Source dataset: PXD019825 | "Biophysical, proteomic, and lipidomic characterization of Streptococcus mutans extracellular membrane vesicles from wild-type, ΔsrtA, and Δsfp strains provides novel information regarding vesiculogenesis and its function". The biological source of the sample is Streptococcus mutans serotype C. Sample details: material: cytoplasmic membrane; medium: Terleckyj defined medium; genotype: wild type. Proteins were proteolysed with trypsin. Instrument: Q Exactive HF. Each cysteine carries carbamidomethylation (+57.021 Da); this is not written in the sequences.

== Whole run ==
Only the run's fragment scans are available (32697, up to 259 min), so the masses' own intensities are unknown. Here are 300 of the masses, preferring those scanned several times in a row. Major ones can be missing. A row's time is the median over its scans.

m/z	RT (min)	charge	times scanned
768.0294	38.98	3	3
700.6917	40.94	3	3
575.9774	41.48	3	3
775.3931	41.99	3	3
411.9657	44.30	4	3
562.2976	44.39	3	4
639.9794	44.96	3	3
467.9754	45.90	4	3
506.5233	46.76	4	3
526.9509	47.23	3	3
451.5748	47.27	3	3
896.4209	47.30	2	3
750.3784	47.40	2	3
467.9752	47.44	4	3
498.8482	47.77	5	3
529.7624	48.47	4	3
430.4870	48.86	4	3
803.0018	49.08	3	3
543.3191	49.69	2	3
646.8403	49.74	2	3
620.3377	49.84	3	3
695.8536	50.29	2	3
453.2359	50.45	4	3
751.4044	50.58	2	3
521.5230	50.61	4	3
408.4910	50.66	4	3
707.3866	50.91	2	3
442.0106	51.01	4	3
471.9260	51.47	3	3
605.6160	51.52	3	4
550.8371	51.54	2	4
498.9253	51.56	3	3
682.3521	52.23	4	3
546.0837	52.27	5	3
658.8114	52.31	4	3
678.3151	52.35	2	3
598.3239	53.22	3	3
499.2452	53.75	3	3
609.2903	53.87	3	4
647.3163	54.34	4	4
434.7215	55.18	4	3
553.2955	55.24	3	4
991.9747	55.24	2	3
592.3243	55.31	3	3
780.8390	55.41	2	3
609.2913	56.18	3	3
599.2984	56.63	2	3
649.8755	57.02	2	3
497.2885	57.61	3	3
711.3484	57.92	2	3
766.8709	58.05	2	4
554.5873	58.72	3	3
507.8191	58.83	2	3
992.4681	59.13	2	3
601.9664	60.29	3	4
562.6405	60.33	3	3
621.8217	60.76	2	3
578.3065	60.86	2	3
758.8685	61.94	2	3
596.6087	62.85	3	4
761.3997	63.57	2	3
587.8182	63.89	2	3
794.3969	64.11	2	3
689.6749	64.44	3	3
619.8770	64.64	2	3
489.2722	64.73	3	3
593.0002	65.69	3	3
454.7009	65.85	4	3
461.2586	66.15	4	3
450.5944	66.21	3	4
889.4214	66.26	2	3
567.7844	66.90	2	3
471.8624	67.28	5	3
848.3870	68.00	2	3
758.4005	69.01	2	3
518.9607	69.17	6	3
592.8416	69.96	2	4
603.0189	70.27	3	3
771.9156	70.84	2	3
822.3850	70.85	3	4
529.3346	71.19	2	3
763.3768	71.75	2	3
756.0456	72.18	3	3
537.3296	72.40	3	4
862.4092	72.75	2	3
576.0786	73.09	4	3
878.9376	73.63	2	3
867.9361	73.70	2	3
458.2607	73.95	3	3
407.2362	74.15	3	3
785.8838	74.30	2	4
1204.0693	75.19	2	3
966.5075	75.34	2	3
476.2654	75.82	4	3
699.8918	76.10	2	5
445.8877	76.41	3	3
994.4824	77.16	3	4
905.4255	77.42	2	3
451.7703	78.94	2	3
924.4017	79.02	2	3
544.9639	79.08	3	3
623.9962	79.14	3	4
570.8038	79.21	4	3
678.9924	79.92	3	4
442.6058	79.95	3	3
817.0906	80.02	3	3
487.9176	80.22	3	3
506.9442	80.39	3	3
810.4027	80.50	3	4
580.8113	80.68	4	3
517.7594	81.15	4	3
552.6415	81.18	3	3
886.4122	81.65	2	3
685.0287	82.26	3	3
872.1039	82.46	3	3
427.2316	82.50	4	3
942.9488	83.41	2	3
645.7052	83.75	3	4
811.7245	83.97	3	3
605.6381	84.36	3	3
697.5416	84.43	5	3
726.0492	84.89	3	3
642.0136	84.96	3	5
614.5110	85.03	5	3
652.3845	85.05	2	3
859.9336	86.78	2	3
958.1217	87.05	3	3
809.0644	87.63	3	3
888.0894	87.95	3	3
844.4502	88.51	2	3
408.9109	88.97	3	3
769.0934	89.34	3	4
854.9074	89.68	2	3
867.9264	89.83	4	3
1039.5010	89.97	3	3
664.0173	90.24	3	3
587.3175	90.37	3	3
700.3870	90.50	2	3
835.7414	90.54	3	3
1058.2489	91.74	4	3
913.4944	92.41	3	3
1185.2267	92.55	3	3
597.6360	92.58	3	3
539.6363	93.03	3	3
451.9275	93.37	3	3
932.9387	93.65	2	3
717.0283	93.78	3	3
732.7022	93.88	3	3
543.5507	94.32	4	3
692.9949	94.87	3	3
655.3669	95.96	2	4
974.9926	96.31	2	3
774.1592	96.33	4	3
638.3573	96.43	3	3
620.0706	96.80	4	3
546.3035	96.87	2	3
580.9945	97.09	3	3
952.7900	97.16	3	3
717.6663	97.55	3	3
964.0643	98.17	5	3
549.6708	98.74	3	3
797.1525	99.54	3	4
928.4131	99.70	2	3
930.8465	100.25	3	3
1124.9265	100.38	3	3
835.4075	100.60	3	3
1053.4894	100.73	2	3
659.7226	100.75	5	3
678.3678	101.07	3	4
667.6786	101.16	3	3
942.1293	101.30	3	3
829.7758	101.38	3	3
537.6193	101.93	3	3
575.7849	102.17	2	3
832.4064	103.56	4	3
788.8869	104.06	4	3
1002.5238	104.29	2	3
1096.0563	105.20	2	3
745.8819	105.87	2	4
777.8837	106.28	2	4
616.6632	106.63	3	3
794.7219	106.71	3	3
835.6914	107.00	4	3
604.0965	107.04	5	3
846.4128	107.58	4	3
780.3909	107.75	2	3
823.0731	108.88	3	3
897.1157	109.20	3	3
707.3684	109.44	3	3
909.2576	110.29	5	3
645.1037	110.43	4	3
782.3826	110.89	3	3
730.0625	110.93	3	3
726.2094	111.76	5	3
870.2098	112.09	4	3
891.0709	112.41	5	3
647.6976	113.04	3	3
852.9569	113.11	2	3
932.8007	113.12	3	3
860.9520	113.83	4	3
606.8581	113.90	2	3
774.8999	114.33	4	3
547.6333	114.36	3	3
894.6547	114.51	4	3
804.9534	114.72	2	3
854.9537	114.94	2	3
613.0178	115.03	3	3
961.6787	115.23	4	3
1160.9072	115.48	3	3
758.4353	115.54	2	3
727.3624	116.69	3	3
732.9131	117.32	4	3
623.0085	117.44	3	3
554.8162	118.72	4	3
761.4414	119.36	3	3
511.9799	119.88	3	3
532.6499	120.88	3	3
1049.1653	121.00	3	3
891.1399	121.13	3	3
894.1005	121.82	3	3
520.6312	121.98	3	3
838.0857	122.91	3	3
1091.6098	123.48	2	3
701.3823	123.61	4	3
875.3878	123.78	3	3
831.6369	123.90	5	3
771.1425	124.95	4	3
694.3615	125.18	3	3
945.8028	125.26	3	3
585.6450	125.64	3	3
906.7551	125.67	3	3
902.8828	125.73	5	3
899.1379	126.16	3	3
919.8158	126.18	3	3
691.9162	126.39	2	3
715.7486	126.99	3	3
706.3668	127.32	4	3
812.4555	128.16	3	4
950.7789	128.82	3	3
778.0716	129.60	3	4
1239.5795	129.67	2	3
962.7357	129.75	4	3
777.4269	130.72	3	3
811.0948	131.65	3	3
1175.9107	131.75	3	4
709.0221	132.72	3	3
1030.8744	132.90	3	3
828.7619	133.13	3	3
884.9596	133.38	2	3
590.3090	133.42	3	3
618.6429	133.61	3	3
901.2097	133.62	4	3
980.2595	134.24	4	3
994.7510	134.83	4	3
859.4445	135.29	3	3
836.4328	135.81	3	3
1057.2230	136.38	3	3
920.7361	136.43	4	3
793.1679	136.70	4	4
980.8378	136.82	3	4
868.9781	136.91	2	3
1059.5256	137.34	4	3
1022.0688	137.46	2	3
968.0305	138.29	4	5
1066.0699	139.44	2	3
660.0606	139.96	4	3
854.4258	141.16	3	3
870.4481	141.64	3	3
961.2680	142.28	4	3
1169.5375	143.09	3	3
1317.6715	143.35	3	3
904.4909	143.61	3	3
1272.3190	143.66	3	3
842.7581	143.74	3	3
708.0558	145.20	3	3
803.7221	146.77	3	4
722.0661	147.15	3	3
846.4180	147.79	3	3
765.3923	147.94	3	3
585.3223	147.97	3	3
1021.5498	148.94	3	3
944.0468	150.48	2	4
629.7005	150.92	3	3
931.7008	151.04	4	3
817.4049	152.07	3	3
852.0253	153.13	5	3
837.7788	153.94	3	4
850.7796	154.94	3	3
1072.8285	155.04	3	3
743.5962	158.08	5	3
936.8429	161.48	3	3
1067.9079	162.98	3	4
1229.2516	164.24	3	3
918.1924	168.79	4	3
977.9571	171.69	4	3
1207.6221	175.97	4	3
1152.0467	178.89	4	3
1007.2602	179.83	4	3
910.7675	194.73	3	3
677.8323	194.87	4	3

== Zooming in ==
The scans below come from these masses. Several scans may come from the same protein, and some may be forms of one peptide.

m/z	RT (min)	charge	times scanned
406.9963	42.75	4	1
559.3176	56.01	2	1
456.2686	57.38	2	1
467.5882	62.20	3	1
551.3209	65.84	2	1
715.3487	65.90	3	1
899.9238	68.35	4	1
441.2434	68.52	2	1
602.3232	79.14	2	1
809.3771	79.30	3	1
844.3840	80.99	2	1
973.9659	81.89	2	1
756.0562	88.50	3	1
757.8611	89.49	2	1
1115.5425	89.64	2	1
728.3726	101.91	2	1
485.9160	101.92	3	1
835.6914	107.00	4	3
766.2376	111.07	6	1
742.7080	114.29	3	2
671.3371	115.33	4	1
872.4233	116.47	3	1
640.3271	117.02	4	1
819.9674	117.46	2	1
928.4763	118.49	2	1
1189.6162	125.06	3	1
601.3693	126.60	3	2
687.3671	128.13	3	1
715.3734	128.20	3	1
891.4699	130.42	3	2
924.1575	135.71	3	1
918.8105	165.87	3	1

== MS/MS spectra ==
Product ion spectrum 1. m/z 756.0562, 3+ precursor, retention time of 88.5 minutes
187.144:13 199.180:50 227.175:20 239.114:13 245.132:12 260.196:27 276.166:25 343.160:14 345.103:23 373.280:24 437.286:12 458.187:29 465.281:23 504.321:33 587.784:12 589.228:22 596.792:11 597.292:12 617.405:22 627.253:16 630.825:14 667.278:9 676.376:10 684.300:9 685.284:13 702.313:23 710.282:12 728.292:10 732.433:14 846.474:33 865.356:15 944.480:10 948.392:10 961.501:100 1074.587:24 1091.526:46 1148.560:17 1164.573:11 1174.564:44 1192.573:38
Labelled peaks: none
Proposed sequence: no peptide assigned

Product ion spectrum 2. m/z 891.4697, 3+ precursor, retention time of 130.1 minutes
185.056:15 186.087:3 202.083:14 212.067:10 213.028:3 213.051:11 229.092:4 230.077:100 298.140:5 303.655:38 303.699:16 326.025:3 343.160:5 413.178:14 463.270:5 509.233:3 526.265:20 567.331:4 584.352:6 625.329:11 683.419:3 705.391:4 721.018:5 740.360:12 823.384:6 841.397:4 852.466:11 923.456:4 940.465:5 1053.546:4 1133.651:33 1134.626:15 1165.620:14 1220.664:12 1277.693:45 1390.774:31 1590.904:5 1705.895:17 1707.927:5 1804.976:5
Labelled peaks: none
Proposed sequence: unknown

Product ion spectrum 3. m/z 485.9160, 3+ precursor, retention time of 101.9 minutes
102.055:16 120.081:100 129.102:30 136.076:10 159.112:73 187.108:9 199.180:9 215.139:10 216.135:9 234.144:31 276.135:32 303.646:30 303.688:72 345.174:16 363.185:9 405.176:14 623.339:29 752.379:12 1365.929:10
Labelled peaks: 234.144 y2 +SK, 363.185 y3 +E, 623.339 y5 +FL, 752.379 y6 +E, 187.108 b2 +SV, 129.102 y1-H2O, 216.135 y2-H2O, 345.174 y3-H2O, 159.112 a2, 276.135 int(FQ), 405.176 int(FQE), 102.055 E immonium, 120.081 F immonium
Proposed sequence: SVFQEIEFLESK
Conf.: 90%
Could also be: n/a

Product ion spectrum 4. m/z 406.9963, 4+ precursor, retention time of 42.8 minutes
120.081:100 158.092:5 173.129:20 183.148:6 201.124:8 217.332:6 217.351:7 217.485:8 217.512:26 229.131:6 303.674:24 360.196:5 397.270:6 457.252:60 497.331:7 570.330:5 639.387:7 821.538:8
Labelled peaks: 360.196 y3 +NAR, 457.252 y4 +P, 229.131 y4(2+), 570.330 y5 +L, 639.387 y11(2+), 158.092 y1-NH3, 120.081 F immonium
Proposed sequence: FSLVNRKPILPNAR
Conf.: 90%
Could also be: n/a

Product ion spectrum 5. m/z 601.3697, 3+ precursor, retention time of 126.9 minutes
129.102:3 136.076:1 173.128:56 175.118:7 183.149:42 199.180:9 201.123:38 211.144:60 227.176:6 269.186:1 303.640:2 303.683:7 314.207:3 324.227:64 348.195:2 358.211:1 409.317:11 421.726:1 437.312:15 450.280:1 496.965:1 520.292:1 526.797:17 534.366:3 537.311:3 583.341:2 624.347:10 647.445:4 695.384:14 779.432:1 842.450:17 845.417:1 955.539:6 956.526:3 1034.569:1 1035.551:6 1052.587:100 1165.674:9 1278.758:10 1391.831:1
Labelled peaks: 175.118 y1 +R, 450.280 y3 +FK, 537.311 y4 +S, 624.347 y5 +S, 695.384 y6 +A, 348.195 y6(2+), 842.450 y7 +F, 421.726 y7(2+), 955.539 y8 +L, 1052.587 y9 +P, 526.797 y9(2+), 1165.674 y10 +I, 583.341 y10(2+), 1278.758 y11 +L, 1391.831 y12 +I, 496.965 y13(3+) +P, 201.123 b2 +SI, 314.207 b3 +I, 520.292 y4-NH3, 1034.569 y9-H2O, 1035.551 y9-NH3, 173.128 a2, 183.149 int(IP-CO), 199.180 int(II-CO), 211.144 int(IP), 227.176 int(II), 324.227 int(IIP), 358.211 int(PLF), 437.312 int(IIPI), 534.366 int(PILIP), 647.445 int(PILIPL)
Proposed sequence: SIIPILIPLFASSFKR
Conf.: 99%
Could also be: n/a

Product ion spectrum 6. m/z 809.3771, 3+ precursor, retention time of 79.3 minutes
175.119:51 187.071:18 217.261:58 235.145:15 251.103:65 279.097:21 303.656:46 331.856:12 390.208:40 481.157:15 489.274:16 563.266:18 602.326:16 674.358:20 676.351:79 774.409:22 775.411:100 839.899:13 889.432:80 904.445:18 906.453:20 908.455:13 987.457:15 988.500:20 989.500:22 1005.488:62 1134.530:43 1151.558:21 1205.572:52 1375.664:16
Labelled peaks: 175.119 y1 +R, 390.208 y3 +TN, 489.274 y4 +V, 674.358 y6 +NA, 775.411 y7 +T, 904.445 y8 +E, 1005.488 y9 +T, 1134.530 y10 +E, 1205.572 y11 +A, 1375.664 y13 +GL, 279.097 b2 +DY, 481.157 b4 +SD, 251.103 a2
Proposed sequence: DYSDVNSQAAGLAETETNAVTNR
Conf.: 99%
Could also be: n/a

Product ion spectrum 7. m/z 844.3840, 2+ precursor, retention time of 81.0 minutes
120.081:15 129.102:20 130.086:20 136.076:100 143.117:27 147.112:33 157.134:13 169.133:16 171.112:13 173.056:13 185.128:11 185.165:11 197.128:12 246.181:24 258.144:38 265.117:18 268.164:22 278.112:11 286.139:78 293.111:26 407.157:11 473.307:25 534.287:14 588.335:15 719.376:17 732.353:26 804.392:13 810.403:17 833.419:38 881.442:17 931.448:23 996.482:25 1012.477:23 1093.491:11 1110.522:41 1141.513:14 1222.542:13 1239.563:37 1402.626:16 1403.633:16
Labelled peaks: 147.112 y1 +K, 246.181 y2 +V, 473.307 y4 +NI, 588.335 y5 +D, 719.376 y6 +M, 833.419 y7 +N, 996.482 y8 +Y, 1110.522 y9 +N, 1239.563 y10 +E, 1402.626 y11 +Y, 173.056 b2 +DG, 286.139 b3 +L, 129.102 y1-H2O, 130.086 y1-NH3, 1093.491 y9-NH3, 1222.542 y10-NH3, 258.144 a3, 143.117 int(GL-CO), 171.112 int(GL), 265.117 int(YE-CO), 278.112 int(NY), 293.111 int(YE), 407.157 int(YEN), 136.076 Y immonium, 1403.633 y11 iso1
Proposed sequence: DGLYENYNMDNIVK
Conf.: 99%
Could also be: n/a

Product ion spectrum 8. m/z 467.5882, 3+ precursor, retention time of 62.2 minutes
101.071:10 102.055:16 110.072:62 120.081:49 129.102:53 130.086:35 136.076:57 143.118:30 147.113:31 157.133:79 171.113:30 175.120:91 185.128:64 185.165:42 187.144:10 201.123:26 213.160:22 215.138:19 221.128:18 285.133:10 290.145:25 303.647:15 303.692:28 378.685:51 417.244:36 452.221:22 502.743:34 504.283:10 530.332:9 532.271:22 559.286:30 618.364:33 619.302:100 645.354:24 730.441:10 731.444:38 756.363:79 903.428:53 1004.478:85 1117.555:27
Labelled peaks: 175.120 y1 +R, 290.145 y2 +D, 532.271 y4 +LE, 619.302 y5 +S, 756.363 y6 +H, 378.685 y6(2+), 903.428 y7 +F, 452.221 y7(2+), 1004.478 y8 +T, 502.743 y8(2+), 1117.555 y9 +I, 559.286 y9(2+), 185.128 b2 +IA, 157.133 a2, 143.118 int(AV-CO), 171.113 int(AV), 185.165 int(VI-CO), 187.144 int(IT-CO), 201.123 int(SL), 213.160 int(VI), 215.138 int(IT), 285.133 int(FH), 102.055 E immonium, 110.072 H immonium, 120.081 F immonium
Proposed sequence: IAVITFHSLEDR
Conf.: 99%
Could also be: n/a

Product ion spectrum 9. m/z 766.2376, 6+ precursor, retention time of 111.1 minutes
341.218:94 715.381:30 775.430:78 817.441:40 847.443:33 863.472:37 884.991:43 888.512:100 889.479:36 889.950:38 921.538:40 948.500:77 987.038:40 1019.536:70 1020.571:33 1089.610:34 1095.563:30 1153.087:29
Labelled peaks: none
Proposed sequence: unidentified

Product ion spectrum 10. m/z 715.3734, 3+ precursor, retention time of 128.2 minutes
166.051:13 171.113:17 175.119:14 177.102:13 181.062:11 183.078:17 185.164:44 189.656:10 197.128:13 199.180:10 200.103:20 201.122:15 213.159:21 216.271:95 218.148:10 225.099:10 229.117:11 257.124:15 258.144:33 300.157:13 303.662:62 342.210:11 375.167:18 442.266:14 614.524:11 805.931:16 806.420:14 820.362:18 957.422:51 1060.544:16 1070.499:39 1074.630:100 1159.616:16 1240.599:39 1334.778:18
Labelled peaks: 820.362 y7, 957.422 y8 +H, 1070.499 y9 +L, 1240.599 y11 +AV, 805.931 y15(2+), 806.420 b16(2+), 258.144 y2-H2O
Proposed sequence: ESGFISGLIAVLHDATEQEK
Conf.: 90%
Could also be: n/a

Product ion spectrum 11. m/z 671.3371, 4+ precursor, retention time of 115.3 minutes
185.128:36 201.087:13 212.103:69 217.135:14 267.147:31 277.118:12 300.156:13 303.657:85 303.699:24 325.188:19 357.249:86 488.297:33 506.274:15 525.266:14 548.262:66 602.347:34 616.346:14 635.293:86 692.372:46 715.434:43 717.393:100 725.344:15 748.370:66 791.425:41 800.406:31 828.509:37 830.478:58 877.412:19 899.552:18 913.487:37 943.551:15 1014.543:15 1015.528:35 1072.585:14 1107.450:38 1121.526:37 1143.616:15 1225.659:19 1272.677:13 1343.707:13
Labelled peaks: 548.262 y5, 635.293 y6 +S, 748.370 y7 +L, 877.412 y8 +E, 1121.526 y10 +PF, 185.128 b2 +LA, 1015.528 b18-H2O(2+)
Proposed sequence: LAMVGISEELFEKNPFELSGGQMR
Conf.: 90%
Could also be: n/a

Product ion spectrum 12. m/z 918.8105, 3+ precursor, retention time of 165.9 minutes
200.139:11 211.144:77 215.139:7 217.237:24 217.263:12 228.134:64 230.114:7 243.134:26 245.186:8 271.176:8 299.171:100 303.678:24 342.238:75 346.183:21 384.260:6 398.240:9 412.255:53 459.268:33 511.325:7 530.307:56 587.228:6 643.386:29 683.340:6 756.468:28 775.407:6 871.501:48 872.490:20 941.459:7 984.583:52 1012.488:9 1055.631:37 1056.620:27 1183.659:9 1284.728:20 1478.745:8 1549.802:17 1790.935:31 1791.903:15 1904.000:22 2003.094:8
Labelled peaks: 346.183 y3 +NGR, 459.268 y4 +L, 530.307 y5 +A, 643.386 y6 +L, 756.468 y7 +L, 871.501 y8 +D, 984.583 y9 +L, 1055.631 y10 +A, 1284.728 y12 +TQ, 243.134 b2 +IE, 941.459 b9, 1012.488 b10 +A, 215.139 a2, 299.171 int(ALN), 412.255 int(LALN)
Proposed sequence: IEVNDELGAAEESLTQALDLLALNGR
Conf.: 99%
Could also be: n/a

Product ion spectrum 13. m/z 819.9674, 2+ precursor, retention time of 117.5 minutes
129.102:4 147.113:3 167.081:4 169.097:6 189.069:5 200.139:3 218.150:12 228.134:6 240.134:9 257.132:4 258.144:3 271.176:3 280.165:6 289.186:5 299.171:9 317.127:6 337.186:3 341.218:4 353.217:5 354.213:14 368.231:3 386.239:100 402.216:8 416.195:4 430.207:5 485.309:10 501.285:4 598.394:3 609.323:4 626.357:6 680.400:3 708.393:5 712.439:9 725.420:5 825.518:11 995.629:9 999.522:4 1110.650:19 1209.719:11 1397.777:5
Labelled peaks: 147.113 y1 +K, 1397.777 y12, 129.102 y1-H2O, 626.357 y11-H2O(2+)
Proposed sequence: LQQYVKTGQVSFIK
Conf.: 45%
Could also be: n/a

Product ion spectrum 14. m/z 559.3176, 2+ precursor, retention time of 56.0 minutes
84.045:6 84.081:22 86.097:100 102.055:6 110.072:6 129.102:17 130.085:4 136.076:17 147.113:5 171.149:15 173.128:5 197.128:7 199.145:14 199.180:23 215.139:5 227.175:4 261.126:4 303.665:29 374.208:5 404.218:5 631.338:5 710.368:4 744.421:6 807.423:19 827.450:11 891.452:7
Labelled peaks: 147.113 y1 +K, 631.338 y6, 744.421 y7 +L, 891.452 y8 +M(+15.99), 227.175 b2 +II, 374.208 b3 +M(+15.99), 129.102 y1-H2O, 130.085 y1-NH3, 199.180 a2, 261.126 int(IM(+15.99)), 84.081 K-NH3 immonium, 86.097 L/I immonium
Proposed sequence: IIM(+15.99)LDANLAK
Conf.: 90%
Could also be: n/a

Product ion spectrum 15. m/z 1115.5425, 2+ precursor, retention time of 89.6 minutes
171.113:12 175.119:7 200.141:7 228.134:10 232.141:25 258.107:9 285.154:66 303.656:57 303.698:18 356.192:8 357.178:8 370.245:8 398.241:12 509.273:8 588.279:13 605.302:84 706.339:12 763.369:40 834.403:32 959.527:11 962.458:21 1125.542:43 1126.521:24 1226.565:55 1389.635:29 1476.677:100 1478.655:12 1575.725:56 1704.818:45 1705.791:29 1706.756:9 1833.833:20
Labelled peaks: 175.119 y1 +R, 232.141 y2 +G, 605.302 y5 +PFE, 706.339 y6 +T, 763.369 y7 +G, 834.403 y8 +A, 962.458 y9 +Q, 1125.542 y10 +Y, 1226.565 y11 +T, 1389.635 y12 +Y, 1476.677 y13 +S, 1575.725 y14 +V, 1704.818 y15 +E, 171.113 b2 +GI, 285.154 b3 +N, 398.241 b4 +L, 588.279 y5-NH3, 509.273 b5-NH3, 1705.791 b16-NH3, 370.245 a4, 228.134 int(IN), 258.107 int(QE), 356.192 int(NLQ), 357.178 int(QEV)
Proposed sequence: GINLQEVSYTYQAGTPFEGR
Conf.: 99%
Could also be: n/a

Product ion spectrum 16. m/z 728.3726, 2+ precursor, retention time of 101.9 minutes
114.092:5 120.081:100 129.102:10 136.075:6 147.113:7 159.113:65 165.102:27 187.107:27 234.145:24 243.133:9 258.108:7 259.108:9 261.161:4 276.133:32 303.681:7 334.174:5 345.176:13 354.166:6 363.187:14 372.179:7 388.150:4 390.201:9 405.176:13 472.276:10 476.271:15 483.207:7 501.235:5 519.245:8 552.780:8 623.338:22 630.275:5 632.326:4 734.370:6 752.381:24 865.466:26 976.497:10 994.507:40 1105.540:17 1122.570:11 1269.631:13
Same neutral mass as scan 3, at another charge and at about the same time. The peaks in common include that scan's b2, y2, y3, y5 and y6.
Labelled peaks: 147.113 y1 +K, 234.145 y2 +S, 363.187 y3 +E, 476.271 y4 +L, 623.338 y5 +F, 752.381 y6 +E, 865.466 y7 +I, 994.507 y8 +E, 1122.570 y9 +Q, 1269.631 y10 +F, 187.107 b2 +SV, 334.174 b3 +F, 129.102 y1-H2O, 345.176 y3-H2O, 734.370 y6-H2O, 976.497 y8-H2O, 1105.540 y9-NH3, 552.780 y9-H2O(2+), 159.113 a2, 243.133 int(EI), 258.108 int(QE), 261.161 int(FL), 276.133 int(FQ), 390.201 int(IEF), 405.176 int(FQE), 519.245 int(EIEF), 120.081 F immonium
Proposed sequence: SVFQEIEFLESK
Conf.: 99%
Could also be: n/a

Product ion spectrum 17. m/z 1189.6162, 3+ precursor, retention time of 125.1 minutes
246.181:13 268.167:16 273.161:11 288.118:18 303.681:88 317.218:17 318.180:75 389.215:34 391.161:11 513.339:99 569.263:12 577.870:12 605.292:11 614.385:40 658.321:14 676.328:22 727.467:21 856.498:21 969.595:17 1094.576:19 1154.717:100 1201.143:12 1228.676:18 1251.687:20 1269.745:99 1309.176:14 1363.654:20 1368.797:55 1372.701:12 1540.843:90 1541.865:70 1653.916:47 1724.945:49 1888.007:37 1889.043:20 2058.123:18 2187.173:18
Labelled peaks: 246.181 y2 +VK, 317.218 y3 +A, 513.339 y5 +PV, 614.385 y6 +T, 727.467 y7 +L, 856.498 y8 +E, 969.595 y9 +L, 1154.717 y11 +GK, 577.870 y11(2+), 1269.745 y12 +N(+0.98), 1368.797 y13 +V, 1540.843 y15 +GD, 1653.916 y16 +L, 1724.945 y17 +A, 1888.007 y18 +Y, 2058.123 y20 +GL, 2187.173 y21 +E, 1372.701 y26(2+), 318.180 b3 +GFI, 389.215 b4 +A, 605.292 b6 +TD, 676.328 b7 +A, 658.321 b7-H2O, 288.118 int(ATD), 391.161 int(FEN)
Proposed sequence: GFIATDAFENTNVEGLYALGDVN(+0.98)GKLELTPVAVK
Conf.: 98%
Could also be: n/a

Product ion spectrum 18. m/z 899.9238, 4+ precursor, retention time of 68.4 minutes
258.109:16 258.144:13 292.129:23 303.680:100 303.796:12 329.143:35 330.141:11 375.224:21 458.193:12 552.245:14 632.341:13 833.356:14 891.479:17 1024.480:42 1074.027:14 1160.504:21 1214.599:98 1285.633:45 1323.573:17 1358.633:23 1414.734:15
Labelled peaks: 375.224 y3 +VEK, 632.341 y5 +AW, 1214.599 y10, 1285.633 y11 +A, 329.143 b3 +AEQ, 458.193 b4 +E, 1160.504 b10, 1323.573 b11 +Y, 833.356 b14(2+) +QVD, 258.144 y2-H2O, 258.109 int(EQ), 292.129 int(YQ), 552.245 int(PYYQ)
Proposed sequence: AEQEAEKNPYYQVDASDSSAKAPDIQEAWVEK
Conf.: 90%
Could also be: n/a

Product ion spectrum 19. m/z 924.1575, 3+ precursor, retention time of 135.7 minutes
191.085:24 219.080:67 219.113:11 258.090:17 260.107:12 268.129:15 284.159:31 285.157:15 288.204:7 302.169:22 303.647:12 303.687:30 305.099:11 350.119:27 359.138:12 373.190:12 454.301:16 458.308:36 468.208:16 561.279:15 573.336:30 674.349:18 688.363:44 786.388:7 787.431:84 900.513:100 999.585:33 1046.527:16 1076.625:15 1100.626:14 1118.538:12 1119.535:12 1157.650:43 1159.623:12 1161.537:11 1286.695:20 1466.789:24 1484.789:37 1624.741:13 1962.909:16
Labelled peaks: 288.204 y2 +IR, 458.308 y4 +VA, 573.336 y5 +D, 688.363 y6 +D, 900.513 y8 +LV, 999.585 y9 +V, 1100.626 y10 +T, 1157.650 y11 +G, 302.169 b3 +STI, 561.279 b5 +MQ, 674.349 b6 +L, 787.431 b7 +L, 1286.695 b12, 1484.789 b14 +PT, 284.159 b3-H2O, 1466.789 b14-H2O, 260.107 int(MQ), 285.157 int(LNG), 373.190 int(IMQ)
Proposed sequence: STIMQLLNGLNTPTEGTVLVDDVAIR
Conf.: 99%
Could also be: n/a

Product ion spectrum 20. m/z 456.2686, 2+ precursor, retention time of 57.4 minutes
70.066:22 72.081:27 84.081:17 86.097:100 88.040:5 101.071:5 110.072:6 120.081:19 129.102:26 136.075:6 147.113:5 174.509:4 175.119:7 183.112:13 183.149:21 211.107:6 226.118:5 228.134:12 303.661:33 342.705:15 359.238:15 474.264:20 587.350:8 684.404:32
Labelled peaks: 175.119 y1 +R, 359.238 y3 +AL, 474.264 y4 +D, 587.350 y5 +I, 684.404 y6 +P, 342.705 y6(2+), 228.134 b2 +LN, 211.107 b2-NH3, 70.066 P immonium, 86.097 L/I immonium, 88.040 D immonium
Proposed sequence: LNPIDALR
Conf.: 99%
Could also be: n/a

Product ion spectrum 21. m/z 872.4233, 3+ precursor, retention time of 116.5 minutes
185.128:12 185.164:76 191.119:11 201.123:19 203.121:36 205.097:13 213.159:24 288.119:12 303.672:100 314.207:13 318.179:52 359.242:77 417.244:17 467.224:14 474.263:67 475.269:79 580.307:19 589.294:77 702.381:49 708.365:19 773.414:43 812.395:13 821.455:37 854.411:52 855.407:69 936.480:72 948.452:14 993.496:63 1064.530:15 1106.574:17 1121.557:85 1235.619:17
Labelled peaks: 417.244 y4, 589.294 y6 +GD, 702.381 y7 +L, 773.414 y8 +A, 936.480 y9 +Y, 1106.574 y11 +GL, 1235.619 y12 +E, 205.097 b2 +GF, 318.179 b3 +I, 288.119 int(ATD)
Proposed sequence: GFIATDAFENTNVEGLYALGDVNGK
Conf.: 90%
Could also be: n/a

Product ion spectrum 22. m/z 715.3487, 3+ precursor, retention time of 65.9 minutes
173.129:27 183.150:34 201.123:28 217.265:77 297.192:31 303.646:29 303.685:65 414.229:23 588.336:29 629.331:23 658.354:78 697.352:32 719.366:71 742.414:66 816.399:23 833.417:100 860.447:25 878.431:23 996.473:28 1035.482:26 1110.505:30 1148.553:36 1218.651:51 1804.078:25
Relative to scan 7, this peptide measures about 456.27 Da heavier. Recurring here: that scan's y5, y6, y7, y8 and y9. Moved by the same mass: that scan's b2 to 629.331 (b7 here), b3 to 742.414 (b8 here).
Labelled peaks: 588.336 y5, 719.366 y6 +M, 833.417 y7 +N, 996.473 y8 +Y, 1110.505 y9 +N, 201.123 b2 +IS, 629.331 b7, 742.414 b8 +L, 1148.553 b11 +YEN, 816.399 y7-NH3, 173.129 a2
Proposed sequence: ISGAKDGLYENYNMDNIVK
Conf.: 90%
Could also be: n/a

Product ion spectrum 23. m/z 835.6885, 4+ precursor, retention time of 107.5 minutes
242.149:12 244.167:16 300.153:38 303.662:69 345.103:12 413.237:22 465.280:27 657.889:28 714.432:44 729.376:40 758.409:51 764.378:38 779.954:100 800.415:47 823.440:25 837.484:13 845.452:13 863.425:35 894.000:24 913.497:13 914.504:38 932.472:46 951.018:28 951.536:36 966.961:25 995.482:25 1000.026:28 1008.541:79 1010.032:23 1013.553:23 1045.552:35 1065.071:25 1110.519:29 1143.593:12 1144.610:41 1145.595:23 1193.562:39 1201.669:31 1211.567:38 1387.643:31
Labelled peaks: none
Proposed sequence: none found

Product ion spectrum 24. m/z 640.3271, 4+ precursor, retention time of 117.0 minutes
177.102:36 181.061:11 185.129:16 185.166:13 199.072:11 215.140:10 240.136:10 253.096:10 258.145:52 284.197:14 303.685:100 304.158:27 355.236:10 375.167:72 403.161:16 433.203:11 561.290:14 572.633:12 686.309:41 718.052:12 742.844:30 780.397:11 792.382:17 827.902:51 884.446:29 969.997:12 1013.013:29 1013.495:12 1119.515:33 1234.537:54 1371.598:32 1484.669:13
Against scan 10, the neutral mass is about 414.18 Da heavier. Moved by the same mass, divided by the ion's charge: scan 10's y7 to 1234.537 (y10 here), y8 to 1371.598 (y11 here), y9 to 1484.669 (y12 here), y15(2+) to 1013.013 (y18(2+) here).
Labelled peaks: 304.158 y2 +ER, 433.203 y3 +E, 561.290 y4 +K, 1119.515 y9, 1234.537 y10 +D, 1371.598 y11 +H, 686.309 y11(2+), 1484.669 y12 +L, 742.844 y12(2+), 792.382 y13(2+) +V, 827.902 y14(2+) +A, 884.446 y15(2+) +I, 1013.013 y18(2+) +SGL, 199.072 b2-H2O, 403.161 b4-H2O
Proposed sequence: ESGFISGLIAVLHDATEQEKEER
Conf.: 90%
Could also be: n/a

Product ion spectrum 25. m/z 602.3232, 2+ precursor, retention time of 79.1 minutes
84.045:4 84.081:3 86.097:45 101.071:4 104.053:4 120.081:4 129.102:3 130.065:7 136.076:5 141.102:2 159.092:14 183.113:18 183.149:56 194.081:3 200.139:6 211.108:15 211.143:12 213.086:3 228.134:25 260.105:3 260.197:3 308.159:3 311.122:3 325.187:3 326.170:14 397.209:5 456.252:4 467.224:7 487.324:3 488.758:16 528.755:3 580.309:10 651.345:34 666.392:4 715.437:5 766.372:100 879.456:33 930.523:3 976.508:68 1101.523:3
Against scan 20, this peptide measures about 292.11 Da heavier. Recurring here: that scan's b2. Moved by the same mass: that scan's y1 to 467.224 (y3 here), y3 to 651.345 (y5 here), y4 to 766.372 (y6 here), y5 to 879.456 (y7 here), y6 to 976.508 (y8 here).
Labelled peaks: 311.122 y2 +YE, 467.224 y3 +R, 580.309 y4 +L, 651.345 y5 +A, 766.372 y6 +D, 879.456 y7 +I, 976.508 y8 +P, 488.758 y8(2+), 228.134 b2 +LN, 325.187 b3 +P, 211.108 b2-NH3, 308.159 b3-NH3, 200.139 a2, 183.149 int(PI-CO), 211.143 int(PI), 326.170 int(PID), 397.209 int(PIDA), 666.392 int(PIDALR), 84.045 E-H2O immonium, 86.097 L/I immonium, 136.076 Y immonium
Proposed sequence: LNPIDALRYE
Conf.: 99%
Could also be: n/a

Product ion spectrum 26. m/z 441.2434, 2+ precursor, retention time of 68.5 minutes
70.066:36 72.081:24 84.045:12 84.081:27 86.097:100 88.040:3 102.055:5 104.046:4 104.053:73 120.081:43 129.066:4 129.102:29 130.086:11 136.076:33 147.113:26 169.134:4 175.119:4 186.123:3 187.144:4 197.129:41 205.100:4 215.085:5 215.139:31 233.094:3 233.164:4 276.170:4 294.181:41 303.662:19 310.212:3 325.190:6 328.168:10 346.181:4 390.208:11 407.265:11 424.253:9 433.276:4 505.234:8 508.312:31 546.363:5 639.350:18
Labelled peaks: 147.113 y1 +K, 294.181 y2 +F, 407.265 y3 +L, 508.312 y4 +T, 639.350 y5 +M, 129.102 y1-H2O, 130.086 y1-NH3, 276.170 y2-H2O, 102.055 a1, 215.139 a2, 346.181 a3, 205.100 int(MT-CO), 215.085 int(MT-H2O), 233.094 int(MT), 84.045 E-H2O immonium, 84.081 K-NH3 immonium, 86.097 L/I immonium, 104.053 M immonium, 120.081 F immonium
Proposed sequence: ELMTLFK
Conf.: 99%
Could also be: n/a

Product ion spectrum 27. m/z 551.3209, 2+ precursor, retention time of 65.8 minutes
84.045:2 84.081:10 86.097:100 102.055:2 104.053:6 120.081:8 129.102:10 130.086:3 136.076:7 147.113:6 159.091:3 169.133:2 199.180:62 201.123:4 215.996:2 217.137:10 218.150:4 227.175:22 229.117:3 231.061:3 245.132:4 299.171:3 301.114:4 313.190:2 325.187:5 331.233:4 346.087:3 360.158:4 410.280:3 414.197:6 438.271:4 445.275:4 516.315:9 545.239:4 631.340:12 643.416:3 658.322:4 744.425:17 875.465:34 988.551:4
Compared with scan 14, this peptide measures about 15.99 Da lighter. Shared peaks include that scan's b2, y1, y6 and y7. Moved by the same mass: that scan's y8 to 875.465.
Labelled peaks: 147.113 y1 +K, 218.150 y2 +A, 331.233 y3 +L, 445.275 y4 +N, 516.315 y5 +A, 631.340 y6 +D, 744.425 y7 +L, 875.465 y8 +M, 988.551 y9 +I, 227.175 b2 +II, 129.102 y1-H2O, 130.086 y1-NH3, 201.123 y2-NH3, 199.180 a2, 217.137 int(IM-CO), 229.117 int(LD), 245.132 int(IM), 299.171 int(ANL), 301.114 int(DAN), 360.158 int(MLD), 414.197 int(LDAN), 84.081 K-NH3 immonium, 86.097 L/I immonium, 104.053 M immonium
Proposed sequence: IIMLDANLAK
Conf.: 99%
Could also be: n/a

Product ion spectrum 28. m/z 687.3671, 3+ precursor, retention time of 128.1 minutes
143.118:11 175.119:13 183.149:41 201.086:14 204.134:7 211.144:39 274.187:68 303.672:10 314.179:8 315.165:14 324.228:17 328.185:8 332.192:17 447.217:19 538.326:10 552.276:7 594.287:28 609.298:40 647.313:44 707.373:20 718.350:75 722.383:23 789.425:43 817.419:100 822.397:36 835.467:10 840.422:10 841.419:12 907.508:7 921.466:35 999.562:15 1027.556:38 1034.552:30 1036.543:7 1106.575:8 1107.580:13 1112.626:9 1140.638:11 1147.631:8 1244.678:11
Labelled peaks: none
Proposed sequence: no peptide assigned
Part of the spectrum fits: AVDNVNNIIAEALIGYDVR (3+, m/z 687.03): 175.119 y1, 274.187 y2, 552.276 y4, 609.298 y5, 722.383 y6, 835.467 y7, 840.422 b8

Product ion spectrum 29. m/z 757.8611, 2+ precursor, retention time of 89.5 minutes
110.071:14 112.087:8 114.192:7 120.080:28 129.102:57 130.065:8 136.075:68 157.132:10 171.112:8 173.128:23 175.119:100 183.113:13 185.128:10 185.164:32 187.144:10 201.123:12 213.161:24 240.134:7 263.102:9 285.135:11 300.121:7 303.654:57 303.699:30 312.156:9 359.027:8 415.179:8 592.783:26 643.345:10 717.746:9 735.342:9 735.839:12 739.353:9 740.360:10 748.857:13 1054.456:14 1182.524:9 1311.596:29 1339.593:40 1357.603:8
Labelled peaks: none
Proposed sequence: unassigned

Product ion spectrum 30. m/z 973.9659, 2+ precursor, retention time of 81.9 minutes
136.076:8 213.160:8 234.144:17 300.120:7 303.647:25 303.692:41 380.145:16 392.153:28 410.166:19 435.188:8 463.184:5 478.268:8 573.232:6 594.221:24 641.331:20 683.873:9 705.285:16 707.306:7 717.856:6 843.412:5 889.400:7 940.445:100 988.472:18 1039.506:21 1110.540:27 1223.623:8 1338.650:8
Labelled peaks: none
Proposed sequence: not identified

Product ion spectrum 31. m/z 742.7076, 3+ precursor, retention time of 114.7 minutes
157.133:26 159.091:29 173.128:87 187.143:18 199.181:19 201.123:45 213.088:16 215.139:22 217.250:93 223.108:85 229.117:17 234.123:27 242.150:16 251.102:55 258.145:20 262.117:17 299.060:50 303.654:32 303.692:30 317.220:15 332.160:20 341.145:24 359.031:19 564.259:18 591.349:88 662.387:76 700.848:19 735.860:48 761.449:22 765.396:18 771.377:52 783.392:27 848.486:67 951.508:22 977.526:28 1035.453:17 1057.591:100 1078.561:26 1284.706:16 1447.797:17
Labelled peaks: 591.349 y5, 662.387 y6 +A, 761.449 y7 +V, 848.486 y8 +S, 977.526 y9 +E, 1078.561 y10 +T, 251.102 b2 +SY, 564.259 b5 +LEA, 1035.453 b10, 223.108 a2, 242.150 int(GAL), 258.145 int(SVA), 332.160 int(PSF)
Proposed sequence: SYLEALDDGALTESVAPSFIK
Conf.: 90%
Could also be: n/a

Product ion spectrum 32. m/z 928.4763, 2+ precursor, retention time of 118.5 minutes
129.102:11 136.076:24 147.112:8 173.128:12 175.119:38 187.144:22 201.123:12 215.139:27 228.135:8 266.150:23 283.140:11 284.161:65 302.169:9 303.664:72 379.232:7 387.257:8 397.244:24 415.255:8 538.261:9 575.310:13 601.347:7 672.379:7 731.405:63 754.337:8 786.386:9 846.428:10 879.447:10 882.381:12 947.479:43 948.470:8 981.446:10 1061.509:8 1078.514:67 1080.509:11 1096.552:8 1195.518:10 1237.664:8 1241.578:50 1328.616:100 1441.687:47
Labelled peaks: 175.119 y1 +R, 575.310 y5, 731.405 y7 +GV, 846.428 y8 +D, 947.479 y9 +T, 1078.514 y10 +M, 1241.578 y11 +Y, 1328.616 y12 +S, 1441.687 y13 +L, 215.139 b2 +LT, 302.169 b3 +S, 415.255 b4 +I, 284.161 b3-H2O, 397.244 b4-H2O, 187.144 a2, 387.257 a4, 173.128 int(SI-CO), 201.123 int(SI), 136.076 Y immonium
Proposed sequence: LTSILSYMTDGVLATDR
Conf.: 99%
Could also be: n/a

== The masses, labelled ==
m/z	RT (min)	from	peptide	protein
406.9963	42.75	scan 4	FSLVNRKPILPNAR	rsmH
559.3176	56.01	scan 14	IIM(+15.99)LDANLAK	ABC transporter permease (A0AAX1K4F8)
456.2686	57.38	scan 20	LNPIDALR	ABC transporter permease (A0AAX1K4F8)
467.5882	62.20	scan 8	IAVITFHSLEDR	rsmH
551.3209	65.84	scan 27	IIMLDANLAK	ABC transporter permease (A0AAX1K4F8)
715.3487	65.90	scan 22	ISGAKDGLYENYNMDNIVK	ABC transporter permease (A0AAX1K4F8)
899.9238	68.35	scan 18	AEQEAEKNPYYQVDASDSSAKAPDIQEAWVEK	ABC transporter permease (A0AAX1K4F8)
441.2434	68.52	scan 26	ELMTLFK	ecfA2
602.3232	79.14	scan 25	LNPIDALRYE	ABC transporter permease (A0AAX1K4F8)
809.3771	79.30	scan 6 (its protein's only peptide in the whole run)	DYSDVNSQAAGLAETETNAVTNR	Zn-dependent protease (Q8DTB6) (rests on one peptide)
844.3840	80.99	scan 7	DGLYENYNMDNIVK	ABC transporter permease (A0AAX1K4F8)
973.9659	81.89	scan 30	unassigned	-
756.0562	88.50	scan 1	unassigned	-
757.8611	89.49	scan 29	unassigned	-
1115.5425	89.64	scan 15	GINLQEVSYTYQAGTPFEGR	ecfA2
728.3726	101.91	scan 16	SVFQEIEFLESK	ecfA2
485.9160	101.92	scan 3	SVFQEIEFLESK	ecfA2
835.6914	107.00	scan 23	unassigned	-
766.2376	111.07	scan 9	unassigned	-
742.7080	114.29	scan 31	SYLEALDDGALTESVAPSFIK	vicK
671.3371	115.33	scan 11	LAMVGISEELFEKNPFELSGGQMR	ecfA2
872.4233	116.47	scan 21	GFIATDAFENTNVEGLYALGDVNGK	gorA
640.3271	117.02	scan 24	ESGFISGLIAVLHDATEQEKEER	vicK
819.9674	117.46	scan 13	LQQYVKTGQVSFIK (only a guess)	rsmH, if the peptide is right
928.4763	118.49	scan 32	LTSILSYMTDGVLATDR	vicK
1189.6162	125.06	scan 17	GFIATDAFENTNVEGLYALGDVN(+0.98)GKLELTPVAVK	gorA
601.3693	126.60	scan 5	SIIPILIPLFASSFKR	ecfT
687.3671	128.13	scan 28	unassigned	-
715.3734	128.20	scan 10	ESGFISGLIAVLHDATEQEK	vicK
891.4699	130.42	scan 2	unassigned	-
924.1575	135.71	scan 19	STIMQLLNGLNTPTEGTVLVDDVAIR	ecfA2
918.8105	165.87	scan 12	IEVNDELGAAEESLTQALDLLALNGR	rsmH

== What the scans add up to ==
- Scans 3, 11, 15, 16, 19 and 26: 5 peptides of Energy-coupling factor transporter ATP-binding protein EcfA2 (ecfA2, Q8DRS0). These scans cover residues 2-21, 47-72, 129-152, 183-189 and 231-242 of its 280 residues.
- Scans 4, 8 and 12: 3 peptides of Ribosomal RNA small subunit methyltransferase H (rsmH, Q8DVM7). These scans cover residues 216-253 and 282-295 of its 316 residues. Scan 13 may belong here too.
- Scans 7, 14, 18, 20, 22, 25 and 27: 6 peptides of ABC transporter permease (IGS65_003815, A0AAX1K4F8). These scans cover residues 65-96, 161-170, 258-276 and 405-414 of its 414 residues.
- Scans 10, 24, 31 and 32: 4 peptides of histidine kinase (vicK, A0AAX1K2Z0). These scans cover residues 96-112, 184-206 and 228-248 of its 450 residues.
- Scans 17 and 21: 2 peptides of Glutathione reductase (gorA, A0AAX1K4L9). These scans cover residues 283-316 of its 450 residues.